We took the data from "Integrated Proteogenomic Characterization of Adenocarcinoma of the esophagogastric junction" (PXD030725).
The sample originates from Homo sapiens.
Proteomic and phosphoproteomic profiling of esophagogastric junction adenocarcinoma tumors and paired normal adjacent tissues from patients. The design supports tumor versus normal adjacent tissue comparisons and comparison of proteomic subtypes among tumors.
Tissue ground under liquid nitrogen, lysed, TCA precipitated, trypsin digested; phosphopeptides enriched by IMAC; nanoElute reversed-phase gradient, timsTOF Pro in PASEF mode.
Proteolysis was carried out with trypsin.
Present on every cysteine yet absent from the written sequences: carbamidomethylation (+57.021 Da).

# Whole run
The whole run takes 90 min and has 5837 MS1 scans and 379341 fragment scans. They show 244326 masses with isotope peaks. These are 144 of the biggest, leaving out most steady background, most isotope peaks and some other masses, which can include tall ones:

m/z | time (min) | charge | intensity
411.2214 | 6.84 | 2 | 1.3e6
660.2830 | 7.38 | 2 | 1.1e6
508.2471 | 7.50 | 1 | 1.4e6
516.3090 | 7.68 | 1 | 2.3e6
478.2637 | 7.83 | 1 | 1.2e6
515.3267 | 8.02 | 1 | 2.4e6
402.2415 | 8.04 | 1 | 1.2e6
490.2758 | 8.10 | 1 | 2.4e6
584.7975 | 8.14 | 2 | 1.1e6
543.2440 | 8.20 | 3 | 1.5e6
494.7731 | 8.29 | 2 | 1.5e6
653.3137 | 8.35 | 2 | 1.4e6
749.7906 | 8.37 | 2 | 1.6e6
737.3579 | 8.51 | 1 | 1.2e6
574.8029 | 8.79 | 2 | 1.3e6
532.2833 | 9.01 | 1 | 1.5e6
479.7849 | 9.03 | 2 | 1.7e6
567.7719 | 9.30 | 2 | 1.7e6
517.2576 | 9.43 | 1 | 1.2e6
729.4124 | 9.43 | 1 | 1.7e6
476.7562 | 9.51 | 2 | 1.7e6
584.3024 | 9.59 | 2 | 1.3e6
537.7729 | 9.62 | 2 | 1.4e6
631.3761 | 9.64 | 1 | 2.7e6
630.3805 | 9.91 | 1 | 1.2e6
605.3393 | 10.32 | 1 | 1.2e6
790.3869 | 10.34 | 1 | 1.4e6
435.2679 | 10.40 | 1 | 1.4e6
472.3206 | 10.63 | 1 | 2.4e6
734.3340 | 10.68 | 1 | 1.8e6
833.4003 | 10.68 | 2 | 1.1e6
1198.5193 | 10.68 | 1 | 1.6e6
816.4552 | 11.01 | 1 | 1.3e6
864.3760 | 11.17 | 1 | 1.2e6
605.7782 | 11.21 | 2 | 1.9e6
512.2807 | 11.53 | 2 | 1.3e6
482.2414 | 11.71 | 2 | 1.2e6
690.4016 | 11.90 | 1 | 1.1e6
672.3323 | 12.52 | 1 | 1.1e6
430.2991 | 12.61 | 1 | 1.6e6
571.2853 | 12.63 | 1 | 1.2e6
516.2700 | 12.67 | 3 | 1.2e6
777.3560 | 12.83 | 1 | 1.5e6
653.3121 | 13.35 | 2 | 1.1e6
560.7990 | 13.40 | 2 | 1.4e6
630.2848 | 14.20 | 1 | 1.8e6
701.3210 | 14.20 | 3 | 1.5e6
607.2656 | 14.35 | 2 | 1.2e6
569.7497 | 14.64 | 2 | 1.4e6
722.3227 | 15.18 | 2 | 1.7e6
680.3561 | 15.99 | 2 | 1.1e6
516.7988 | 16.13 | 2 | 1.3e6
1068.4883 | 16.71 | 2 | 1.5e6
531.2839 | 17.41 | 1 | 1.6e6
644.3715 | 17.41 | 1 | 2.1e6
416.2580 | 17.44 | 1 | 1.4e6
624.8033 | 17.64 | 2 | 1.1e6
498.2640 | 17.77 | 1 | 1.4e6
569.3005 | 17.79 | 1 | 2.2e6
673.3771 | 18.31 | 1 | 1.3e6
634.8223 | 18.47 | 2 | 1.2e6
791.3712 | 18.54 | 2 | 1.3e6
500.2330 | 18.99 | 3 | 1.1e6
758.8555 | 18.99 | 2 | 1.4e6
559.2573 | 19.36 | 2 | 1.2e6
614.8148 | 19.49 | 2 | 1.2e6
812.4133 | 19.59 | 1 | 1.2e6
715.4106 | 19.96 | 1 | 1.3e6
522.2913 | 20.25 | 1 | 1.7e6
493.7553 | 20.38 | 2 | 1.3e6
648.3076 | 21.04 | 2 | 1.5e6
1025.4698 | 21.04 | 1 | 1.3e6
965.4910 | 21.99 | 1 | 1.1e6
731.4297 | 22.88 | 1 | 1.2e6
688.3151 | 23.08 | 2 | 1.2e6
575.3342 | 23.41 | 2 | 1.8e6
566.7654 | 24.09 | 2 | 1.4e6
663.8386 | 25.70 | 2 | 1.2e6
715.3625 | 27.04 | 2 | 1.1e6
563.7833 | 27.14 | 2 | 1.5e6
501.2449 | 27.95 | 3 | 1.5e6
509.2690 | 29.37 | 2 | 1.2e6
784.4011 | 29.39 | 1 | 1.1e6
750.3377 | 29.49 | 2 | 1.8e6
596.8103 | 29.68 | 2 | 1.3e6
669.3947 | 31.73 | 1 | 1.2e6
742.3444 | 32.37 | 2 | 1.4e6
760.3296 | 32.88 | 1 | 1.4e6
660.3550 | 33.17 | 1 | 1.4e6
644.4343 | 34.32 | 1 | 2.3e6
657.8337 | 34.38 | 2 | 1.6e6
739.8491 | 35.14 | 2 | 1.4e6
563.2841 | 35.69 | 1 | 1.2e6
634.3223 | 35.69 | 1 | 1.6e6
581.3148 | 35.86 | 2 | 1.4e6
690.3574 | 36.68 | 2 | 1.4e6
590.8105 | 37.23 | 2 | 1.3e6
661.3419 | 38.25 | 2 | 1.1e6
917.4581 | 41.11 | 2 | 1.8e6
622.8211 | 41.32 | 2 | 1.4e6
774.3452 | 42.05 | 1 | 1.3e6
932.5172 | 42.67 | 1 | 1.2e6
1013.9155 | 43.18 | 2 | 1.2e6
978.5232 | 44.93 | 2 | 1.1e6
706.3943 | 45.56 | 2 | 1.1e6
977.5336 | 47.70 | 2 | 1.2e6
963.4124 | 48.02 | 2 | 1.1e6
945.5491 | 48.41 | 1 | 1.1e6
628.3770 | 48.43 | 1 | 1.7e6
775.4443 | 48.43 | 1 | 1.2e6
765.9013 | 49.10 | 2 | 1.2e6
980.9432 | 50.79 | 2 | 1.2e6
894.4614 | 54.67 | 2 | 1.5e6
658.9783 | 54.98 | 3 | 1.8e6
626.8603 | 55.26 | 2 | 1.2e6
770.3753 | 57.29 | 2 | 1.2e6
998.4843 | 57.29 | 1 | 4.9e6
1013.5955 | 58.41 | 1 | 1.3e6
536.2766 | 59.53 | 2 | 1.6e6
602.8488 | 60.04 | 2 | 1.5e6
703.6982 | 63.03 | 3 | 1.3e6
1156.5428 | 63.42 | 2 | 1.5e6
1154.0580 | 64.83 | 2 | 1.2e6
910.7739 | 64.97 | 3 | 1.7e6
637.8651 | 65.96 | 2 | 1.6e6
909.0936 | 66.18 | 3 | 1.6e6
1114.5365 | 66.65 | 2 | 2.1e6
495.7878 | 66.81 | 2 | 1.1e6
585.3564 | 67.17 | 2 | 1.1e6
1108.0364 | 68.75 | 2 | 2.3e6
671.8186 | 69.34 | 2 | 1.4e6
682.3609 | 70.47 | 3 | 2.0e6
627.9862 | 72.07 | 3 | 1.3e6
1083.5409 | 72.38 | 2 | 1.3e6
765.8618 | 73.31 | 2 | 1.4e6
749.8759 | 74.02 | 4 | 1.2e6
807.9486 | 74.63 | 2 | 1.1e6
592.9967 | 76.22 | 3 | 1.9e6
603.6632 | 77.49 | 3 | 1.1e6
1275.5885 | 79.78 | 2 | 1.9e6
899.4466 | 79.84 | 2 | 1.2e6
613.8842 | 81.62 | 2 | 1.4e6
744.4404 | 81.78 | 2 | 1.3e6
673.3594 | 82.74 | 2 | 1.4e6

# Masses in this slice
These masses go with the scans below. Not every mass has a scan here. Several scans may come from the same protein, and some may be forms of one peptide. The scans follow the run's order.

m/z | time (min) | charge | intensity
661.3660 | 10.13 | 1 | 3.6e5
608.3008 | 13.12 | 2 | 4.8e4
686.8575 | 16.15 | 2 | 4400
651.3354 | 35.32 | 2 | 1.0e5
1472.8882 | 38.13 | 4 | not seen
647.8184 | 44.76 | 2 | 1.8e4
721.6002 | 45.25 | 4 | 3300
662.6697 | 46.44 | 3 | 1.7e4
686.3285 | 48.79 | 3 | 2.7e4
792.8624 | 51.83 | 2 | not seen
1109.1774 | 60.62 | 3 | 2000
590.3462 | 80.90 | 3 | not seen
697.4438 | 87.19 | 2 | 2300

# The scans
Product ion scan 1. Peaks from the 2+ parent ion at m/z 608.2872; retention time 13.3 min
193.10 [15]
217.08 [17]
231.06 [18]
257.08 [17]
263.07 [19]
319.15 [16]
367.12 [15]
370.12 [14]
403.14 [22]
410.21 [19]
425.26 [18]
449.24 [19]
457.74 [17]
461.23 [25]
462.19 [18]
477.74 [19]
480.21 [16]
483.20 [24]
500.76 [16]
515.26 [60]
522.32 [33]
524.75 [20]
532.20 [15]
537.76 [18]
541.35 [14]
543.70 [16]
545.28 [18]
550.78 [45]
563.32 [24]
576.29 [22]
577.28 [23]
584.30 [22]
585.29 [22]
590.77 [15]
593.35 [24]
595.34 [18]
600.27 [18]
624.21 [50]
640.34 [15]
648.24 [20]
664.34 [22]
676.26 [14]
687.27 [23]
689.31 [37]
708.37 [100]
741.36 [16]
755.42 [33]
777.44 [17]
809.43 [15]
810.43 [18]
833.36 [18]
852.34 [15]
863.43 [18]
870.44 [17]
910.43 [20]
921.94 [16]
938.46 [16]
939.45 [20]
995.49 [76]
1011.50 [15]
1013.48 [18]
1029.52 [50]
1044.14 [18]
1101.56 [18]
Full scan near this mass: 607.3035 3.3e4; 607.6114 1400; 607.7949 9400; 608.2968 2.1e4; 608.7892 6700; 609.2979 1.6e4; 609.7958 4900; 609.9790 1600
Assigned peaks: 425.26 = y3, 522.32 = y4, 593.35 = y5, 708.37 = y6, 809.43 = y7, 938.46 = y8, 995.49 = y9, 461.23 = y8-NH3²⁺, 676.26 = b7-H2O, 193.10 = a2, 403.14 = int(GETD)
Possible identities:
  GYGETDAPIHR, probability 99%
Source protein: Epoxide hydrolase 4 (EPHX4, Q8IUS5)

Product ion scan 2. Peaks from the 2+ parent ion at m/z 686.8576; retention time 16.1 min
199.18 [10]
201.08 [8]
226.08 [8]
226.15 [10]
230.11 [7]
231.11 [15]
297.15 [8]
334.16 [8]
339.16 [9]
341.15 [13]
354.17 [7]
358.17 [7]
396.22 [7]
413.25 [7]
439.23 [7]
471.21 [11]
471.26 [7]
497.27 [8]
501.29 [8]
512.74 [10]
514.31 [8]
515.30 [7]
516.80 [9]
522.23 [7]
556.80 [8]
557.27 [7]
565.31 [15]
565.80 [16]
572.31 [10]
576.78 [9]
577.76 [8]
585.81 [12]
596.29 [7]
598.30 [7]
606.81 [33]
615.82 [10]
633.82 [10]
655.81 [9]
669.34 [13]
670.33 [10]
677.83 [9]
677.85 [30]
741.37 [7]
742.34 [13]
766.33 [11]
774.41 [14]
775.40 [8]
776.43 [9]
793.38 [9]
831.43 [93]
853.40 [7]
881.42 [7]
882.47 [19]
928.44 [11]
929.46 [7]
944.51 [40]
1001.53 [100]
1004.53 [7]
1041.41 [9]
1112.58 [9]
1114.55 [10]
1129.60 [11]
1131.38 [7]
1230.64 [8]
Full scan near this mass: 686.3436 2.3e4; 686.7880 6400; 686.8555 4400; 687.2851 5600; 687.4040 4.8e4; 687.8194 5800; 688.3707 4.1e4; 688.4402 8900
Assigned peaks: 774.41 = y7, 831.43 = y8, 944.51 = y9, 1001.53 = y10, 1129.60 = y11, 565.31 = y11²⁺, 1230.64 = y12, 615.82 = y12²⁺, 928.44 = b10, 1112.58 = y11-NH3, 556.80 = y11-NH3²⁺, 606.81 = y12-H2O²⁺, 677.85 = p-H2O²⁺, 230.11 = int(TQ), 358.17 = int(ATQG)
Possible identities:
  AATQGLGSNQNALK, probability 99%
Source protein: Calpain-8 (CAPN8, A6NHC0)

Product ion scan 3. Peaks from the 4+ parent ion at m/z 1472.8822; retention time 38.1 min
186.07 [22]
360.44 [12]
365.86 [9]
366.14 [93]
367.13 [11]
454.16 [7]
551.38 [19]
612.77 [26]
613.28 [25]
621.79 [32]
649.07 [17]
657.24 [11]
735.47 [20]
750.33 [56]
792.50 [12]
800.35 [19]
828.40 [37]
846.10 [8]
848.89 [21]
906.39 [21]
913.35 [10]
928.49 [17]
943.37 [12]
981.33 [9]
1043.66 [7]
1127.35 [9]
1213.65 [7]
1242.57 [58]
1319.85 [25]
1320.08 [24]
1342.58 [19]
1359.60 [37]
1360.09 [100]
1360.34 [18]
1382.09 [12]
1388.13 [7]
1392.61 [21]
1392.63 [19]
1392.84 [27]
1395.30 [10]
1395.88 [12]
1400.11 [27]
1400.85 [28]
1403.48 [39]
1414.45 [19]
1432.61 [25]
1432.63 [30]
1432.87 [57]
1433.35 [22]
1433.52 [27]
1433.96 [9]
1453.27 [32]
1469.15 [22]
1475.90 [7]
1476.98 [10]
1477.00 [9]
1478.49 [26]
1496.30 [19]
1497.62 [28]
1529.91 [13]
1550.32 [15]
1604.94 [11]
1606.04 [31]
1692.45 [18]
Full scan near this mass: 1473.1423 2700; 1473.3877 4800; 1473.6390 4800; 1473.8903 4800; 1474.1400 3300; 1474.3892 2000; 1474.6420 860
Assigned peaks: none
Possible identities: unassigned

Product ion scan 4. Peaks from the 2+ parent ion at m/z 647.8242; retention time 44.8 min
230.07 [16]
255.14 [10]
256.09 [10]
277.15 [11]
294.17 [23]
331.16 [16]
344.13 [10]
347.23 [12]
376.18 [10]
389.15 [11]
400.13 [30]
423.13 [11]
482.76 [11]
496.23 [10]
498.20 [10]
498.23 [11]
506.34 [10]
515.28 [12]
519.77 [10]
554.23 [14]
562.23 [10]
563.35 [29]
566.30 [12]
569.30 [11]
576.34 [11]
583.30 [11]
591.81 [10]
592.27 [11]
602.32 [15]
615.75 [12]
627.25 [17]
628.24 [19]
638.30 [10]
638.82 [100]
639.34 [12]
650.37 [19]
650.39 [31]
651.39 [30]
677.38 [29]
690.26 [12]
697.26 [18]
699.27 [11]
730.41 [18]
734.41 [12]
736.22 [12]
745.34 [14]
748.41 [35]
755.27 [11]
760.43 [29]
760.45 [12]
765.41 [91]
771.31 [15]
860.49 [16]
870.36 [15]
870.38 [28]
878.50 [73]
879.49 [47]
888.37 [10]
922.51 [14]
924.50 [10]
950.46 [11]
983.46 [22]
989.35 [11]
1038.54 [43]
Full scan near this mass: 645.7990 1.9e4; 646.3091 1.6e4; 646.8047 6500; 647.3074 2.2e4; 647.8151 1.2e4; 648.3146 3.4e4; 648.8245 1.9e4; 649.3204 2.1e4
Assigned peaks: 506.34 = y4, 563.35 = y5, 650.39 = y6, 765.41 = y7, 878.50 = y8, 1038.54 = y9, 519.77 = y9²⁺, 277.15 = y2-NH3, 860.49 = y8-H2O, 400.13 = b3-NH3, 627.25 = b5-H2O, 628.24 = b5-NH3, 771.31 = b7-H2O, 870.38 = b8-H2O, 983.46 = b9-H2O, 638.82 = p-H2O²⁺, 389.15 = int(CLD)
Possible identities:
  QQCLDSGVLFK, probability 99%
Source protein: Calpain-8 (CAPN8, A6NHC0)

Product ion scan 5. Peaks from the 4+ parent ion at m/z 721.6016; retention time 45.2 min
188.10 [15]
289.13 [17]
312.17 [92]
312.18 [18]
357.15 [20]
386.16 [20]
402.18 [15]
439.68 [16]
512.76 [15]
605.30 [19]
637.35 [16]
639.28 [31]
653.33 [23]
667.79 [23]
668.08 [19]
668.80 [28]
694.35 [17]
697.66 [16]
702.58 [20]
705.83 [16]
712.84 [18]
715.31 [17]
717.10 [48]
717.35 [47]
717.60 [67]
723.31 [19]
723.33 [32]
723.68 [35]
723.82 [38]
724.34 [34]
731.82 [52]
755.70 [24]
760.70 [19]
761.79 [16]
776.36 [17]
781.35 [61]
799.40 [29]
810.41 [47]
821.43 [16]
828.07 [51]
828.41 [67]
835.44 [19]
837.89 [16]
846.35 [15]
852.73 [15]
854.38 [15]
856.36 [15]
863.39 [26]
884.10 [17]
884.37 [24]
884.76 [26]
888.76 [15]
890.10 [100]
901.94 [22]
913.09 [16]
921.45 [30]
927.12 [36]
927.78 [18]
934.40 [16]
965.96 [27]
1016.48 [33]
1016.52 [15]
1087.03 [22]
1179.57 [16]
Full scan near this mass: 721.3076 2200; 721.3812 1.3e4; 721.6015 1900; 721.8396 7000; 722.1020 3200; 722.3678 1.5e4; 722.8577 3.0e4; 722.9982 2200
Assigned peaks: 312.17 = y2, 776.36 = y6, 863.39 = y7, 639.28 = y11²⁺, 667.79 = y12²⁺, 731.82 = y13²⁺, 781.35 = y14²⁺, 837.89 = y15²⁺, 901.94 = y17²⁺, 965.96 = y18²⁺, 1016.48 = y19²⁺, 723.68 = y20³⁺, 828.07 = y23³⁺, 890.10 = y24³⁺, 402.18 = b3, 605.30 = b11²⁺, 723.31 = y13-NH3²⁺, 653.33 = b12-NH3²⁺, 188.10 = a2, 717.10 = p-H2O⁴⁺, 717.35 = p-NH3⁴⁺, 717.60 = p-NH3⁴⁺ M+1
Possible identities:
  NTWSILHTQGALVQGGYGHSSVYDHR, probability 99%
Source protein: Attractin (ATRN, O75882)

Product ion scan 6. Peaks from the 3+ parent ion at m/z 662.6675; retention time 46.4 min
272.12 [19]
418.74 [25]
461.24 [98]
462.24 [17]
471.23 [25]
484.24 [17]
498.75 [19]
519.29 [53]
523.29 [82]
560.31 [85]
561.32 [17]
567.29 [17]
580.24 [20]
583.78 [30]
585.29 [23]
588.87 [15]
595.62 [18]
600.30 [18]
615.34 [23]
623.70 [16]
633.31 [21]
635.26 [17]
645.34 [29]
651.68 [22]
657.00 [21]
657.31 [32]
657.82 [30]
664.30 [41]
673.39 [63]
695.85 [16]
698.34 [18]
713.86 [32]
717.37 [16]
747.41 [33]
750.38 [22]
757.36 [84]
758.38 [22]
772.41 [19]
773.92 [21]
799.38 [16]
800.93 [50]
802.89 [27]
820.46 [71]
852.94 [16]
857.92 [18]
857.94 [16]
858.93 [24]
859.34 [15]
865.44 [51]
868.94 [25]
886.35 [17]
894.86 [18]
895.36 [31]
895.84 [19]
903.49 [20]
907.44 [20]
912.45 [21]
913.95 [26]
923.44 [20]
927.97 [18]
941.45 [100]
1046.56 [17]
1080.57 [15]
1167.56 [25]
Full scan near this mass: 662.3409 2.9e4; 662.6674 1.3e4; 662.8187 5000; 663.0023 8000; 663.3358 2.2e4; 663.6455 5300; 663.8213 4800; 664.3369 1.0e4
Assigned peaks: 461.24 = y5, 560.31 = y6, 673.39 = y7, 820.46 = y8, 523.29 = y10²⁺, 615.34 = y12²⁺, 484.24 = b4, 757.36 = b6, 941.45 = b8, 471.23 = b8²⁺, 583.78 = b10²⁺, 657.31 = b11²⁺, 713.86 = b12²⁺, 923.44 = b8-H2O, 657.00 = p-NH3³⁺
Possible identities:
  RPTELCPSPQFIVGGATR, probability 90%
Source protein: Calpain-8 (CAPN8, A6NHC0)

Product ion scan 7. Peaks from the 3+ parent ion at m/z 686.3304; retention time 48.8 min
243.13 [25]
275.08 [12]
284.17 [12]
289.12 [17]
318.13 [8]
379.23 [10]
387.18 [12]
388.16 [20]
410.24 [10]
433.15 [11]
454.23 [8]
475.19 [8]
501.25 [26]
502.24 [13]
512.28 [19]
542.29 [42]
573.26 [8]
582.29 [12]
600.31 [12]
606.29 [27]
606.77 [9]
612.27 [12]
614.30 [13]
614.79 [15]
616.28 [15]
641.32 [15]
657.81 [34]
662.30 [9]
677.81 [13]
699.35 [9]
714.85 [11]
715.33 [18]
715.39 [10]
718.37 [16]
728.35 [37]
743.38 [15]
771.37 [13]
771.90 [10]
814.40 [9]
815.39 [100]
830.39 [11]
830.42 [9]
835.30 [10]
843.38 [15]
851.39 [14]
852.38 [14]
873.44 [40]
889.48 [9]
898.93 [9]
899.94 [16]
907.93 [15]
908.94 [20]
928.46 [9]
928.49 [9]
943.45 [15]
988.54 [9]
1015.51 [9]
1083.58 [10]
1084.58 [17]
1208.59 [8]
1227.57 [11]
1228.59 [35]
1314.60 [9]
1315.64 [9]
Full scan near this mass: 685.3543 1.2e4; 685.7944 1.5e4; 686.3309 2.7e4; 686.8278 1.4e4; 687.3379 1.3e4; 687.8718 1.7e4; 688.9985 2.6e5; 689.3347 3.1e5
Assigned peaks: 512.28 = y4, 641.32 = y5, 728.35 = y6, 815.39 = y7, 928.46 = y8, 1015.51 = y9, 1227.57 = y11, 614.30 = y11²⁺, 1314.60 = y12, 657.81 = y12²⁺, 771.37 = y14²⁺, 851.39 = y15²⁺, 907.93 = y16²⁺, 243.13 = b2, 743.38 = b6, 830.42 = b7, 898.93 = y16-H2O²⁺, 612.27 = b5-H2O, 388.16 = int(ICN), 433.15 = int(SSEE), 475.19 = int(CNLS), 501.25 = int(ICNL)
Possible identities:
  LEICNLSPDSLSSEEVHK, probability 99%
Source protein: Calpain-8 (CAPN8, A6NHC0)

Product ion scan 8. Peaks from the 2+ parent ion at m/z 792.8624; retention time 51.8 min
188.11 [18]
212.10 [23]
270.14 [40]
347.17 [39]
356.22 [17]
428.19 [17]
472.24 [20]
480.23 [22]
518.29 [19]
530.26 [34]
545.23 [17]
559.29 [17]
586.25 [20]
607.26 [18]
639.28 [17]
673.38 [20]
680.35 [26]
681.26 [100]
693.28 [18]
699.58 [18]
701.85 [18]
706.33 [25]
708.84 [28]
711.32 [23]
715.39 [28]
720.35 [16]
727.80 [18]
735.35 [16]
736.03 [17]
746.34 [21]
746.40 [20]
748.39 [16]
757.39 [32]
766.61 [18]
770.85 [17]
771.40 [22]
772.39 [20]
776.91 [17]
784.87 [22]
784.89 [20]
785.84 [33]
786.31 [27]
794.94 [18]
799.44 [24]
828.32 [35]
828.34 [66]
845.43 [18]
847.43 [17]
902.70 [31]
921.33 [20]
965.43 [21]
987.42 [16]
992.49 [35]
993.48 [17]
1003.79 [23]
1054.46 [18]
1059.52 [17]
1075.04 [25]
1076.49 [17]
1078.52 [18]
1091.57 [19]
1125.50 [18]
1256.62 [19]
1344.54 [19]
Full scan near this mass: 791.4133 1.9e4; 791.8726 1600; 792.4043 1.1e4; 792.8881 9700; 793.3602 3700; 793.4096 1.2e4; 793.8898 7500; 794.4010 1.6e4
Assigned peaks: 681.26 = y6, 828.34 = y7, 472.24 = b4, 757.39 = b6, 1076.49 = b9, 727.80 = y12-NH3²⁺
Possible identities:
  LKDDWVFGDAMCK, probability 90%
Source protein: C-C chemokine receptor type 1 (CCR1, P32246)

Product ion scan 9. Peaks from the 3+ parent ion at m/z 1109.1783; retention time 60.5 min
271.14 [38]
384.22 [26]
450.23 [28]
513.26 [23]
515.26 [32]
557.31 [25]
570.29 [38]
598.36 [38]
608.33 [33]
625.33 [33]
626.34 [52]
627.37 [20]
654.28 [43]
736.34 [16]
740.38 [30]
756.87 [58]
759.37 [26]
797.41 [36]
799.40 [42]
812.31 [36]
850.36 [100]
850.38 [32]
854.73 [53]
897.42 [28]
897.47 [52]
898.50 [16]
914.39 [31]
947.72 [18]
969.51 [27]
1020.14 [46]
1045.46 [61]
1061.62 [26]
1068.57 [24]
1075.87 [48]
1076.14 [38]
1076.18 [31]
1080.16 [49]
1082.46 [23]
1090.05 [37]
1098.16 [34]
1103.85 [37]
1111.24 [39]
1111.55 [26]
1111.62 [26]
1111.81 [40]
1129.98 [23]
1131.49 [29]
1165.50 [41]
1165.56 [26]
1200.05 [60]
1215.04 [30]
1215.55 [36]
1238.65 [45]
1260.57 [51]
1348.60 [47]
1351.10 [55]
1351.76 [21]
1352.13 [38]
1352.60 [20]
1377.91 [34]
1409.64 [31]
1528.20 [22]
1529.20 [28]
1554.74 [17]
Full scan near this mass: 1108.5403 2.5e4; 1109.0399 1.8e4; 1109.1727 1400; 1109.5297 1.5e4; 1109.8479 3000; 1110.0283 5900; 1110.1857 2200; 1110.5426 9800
Assigned peaks: 914.39 = y15²⁺, 1129.98 = y19²⁺, 1165.50 = y20²⁺, 1215.04 = y21²⁺, 1528.20 = y27²⁺, 271.14 = b3, 384.22 = b4, 513.26 = b5, 626.34 = b6, 897.47 = b9, 1238.65 = b13, 1554.74 = y28-H2O²⁺, 608.33 = b6-H2O, 598.36 = a6
Possible identities:
  AQALEIGDVVAGNPYEPHPSEVDQEDDQFR, probability 90%
Source protein: Calpain-8 (CAPN8, A6NHC0)

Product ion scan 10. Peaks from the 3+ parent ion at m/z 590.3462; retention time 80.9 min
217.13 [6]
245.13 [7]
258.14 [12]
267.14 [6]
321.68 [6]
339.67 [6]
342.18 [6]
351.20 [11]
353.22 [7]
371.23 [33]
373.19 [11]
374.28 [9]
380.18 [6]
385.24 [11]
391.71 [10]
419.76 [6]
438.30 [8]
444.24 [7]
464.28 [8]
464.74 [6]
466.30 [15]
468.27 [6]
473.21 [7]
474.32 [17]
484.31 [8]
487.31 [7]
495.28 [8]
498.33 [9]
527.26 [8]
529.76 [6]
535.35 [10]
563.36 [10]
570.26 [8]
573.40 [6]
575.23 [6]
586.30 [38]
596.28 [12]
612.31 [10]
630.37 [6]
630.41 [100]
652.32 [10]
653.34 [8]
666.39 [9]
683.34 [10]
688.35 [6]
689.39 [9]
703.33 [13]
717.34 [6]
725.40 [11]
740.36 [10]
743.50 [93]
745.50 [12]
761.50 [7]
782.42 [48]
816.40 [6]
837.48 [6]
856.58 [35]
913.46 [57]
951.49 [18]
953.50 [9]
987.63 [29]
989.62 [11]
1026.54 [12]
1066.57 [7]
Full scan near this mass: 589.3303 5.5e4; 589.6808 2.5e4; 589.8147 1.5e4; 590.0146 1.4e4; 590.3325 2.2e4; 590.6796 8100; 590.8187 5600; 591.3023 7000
Assigned peaks: 474.32 = y4, 573.40 = y5, 630.41 = y6, 743.50 = y7, 856.58 = y8, 987.63 = y9, 761.50 = y14²⁺, 473.21 = b4, 586.30 = b5, 683.34 = b6, 342.18 = b6²⁺, 782.42 = b7, 391.71 = b7²⁺, 913.46 = b8, 1026.54 = b9, 245.13 = int(ML)
Possible identities:
  SCKPIPVMLLGVTLLK, probability 99%
Source protein: Solute carrier family 35 member B1 (SLC35B1, P78383)

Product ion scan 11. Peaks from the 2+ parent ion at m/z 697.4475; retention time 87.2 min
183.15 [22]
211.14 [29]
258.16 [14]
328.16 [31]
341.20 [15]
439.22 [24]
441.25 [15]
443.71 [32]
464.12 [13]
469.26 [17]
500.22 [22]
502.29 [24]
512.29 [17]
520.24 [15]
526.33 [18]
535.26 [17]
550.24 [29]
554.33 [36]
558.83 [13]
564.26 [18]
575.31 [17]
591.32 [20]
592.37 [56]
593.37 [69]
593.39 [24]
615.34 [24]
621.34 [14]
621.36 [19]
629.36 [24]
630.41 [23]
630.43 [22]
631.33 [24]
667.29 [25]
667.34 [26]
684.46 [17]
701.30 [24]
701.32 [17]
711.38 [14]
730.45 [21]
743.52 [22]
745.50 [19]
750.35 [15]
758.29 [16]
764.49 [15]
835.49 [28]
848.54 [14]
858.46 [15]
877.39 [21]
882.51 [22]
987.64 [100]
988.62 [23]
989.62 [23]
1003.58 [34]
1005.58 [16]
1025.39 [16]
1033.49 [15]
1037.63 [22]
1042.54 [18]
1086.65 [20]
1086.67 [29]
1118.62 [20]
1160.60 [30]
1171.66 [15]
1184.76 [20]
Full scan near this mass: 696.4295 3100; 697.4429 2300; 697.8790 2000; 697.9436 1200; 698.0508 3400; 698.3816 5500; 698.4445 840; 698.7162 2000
Assigned peaks: 630.41 = y6, 743.52 = y7, 987.64 = y9, 1086.67 = y10, 592.37 = y11²⁺, 764.49 = b7, 1003.58 = b10-H2O, 183.15 = a2, 441.25 = int(IPVM), 554.33 = int(PVMLL)
Possible identities:
  PIPVMLLGVTLLK, probability 35%
Source protein: Solute carrier family 35 member B1 (SLC35B1, P78383), if the peptide is right

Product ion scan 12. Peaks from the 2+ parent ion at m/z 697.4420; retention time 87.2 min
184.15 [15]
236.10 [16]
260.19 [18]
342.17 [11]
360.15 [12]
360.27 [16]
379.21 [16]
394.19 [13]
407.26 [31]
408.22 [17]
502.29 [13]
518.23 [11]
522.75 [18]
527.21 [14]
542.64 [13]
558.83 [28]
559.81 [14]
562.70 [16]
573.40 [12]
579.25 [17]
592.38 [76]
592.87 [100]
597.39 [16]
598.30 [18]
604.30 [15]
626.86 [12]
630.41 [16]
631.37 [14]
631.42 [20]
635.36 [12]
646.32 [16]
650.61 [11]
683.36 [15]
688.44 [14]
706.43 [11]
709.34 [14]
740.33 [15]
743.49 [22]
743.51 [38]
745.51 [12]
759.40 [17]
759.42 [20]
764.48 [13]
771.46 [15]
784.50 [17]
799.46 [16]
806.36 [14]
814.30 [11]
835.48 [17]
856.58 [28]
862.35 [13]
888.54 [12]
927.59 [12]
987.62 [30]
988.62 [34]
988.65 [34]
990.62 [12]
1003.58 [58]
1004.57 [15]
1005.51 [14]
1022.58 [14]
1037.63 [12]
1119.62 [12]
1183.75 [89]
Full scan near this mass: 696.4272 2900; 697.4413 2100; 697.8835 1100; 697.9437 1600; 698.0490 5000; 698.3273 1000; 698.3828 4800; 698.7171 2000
Against scan 10, the neutral mass is about 375.15 Da lighter. Shared peaks include scan 10's y5, y6, y7, y8 and y9.
Assigned peaks: 260.19 = y2, 573.40 = y5, 630.41 = y6, 743.51 = y7, 856.58 = y8, 987.62 = y9, 1183.75 = y11, 592.38 = y11²⁺, 407.26 = b4, 764.48 = b7, 1003.58 = b10-H2O, 688.44 = p-H2O²⁺, 592.87 = y11²⁺ M+1, 988.62 = y9 M+1
Possible identities:
  PIPVMLLGVTLLK, probability 99%
Source protein: Solute carrier family 35 member B1 (SLC35B1, P78383)

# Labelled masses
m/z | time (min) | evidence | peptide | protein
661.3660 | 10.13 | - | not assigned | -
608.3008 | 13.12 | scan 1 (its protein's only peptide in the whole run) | GYGETDAPIHR | EPHX4 (rests on one peptide)
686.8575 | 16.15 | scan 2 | AATQGLGSNQNALK | CAPN8
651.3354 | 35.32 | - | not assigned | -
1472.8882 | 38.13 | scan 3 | not assigned | -
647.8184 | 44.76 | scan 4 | QQCLDSGVLFK | CAPN8
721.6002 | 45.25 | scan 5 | NTWSILHTQGALVQGGYGHSSVYDHR | ATRN
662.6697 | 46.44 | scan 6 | RPTELCPSPQFIVGGATR | CAPN8
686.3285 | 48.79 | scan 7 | LEICNLSPDSLSSEEVHK | CAPN8
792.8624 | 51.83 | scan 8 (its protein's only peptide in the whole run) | LKDDWVFGDAMCK | CCR1 (rests on one peptide)
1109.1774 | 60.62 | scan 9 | AQALEIGDVVAGNPYEPHPSEVDQEDDQFR | CAPN8
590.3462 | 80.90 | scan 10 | SCKPIPVMLLGVTLLK | SLC35B1
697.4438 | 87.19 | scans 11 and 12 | PIPVMLLGVTLLK | SLC35B1

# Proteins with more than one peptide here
- Scans 2, 4, 6, 7 and 9: 5 peptides of Calpain-8 (CAPN8, A6NHC0). These scans cover residues 13-26, 37-47, 77-94, 338-355 and 509-538 of its 703 residues.
- Scans 10 and 12: 2 peptides of Solute carrier family 35 member B1 (SLC35B1, P78383). These scans cover residues 118-133 of its 322 residues. Scan 11 may belong here too.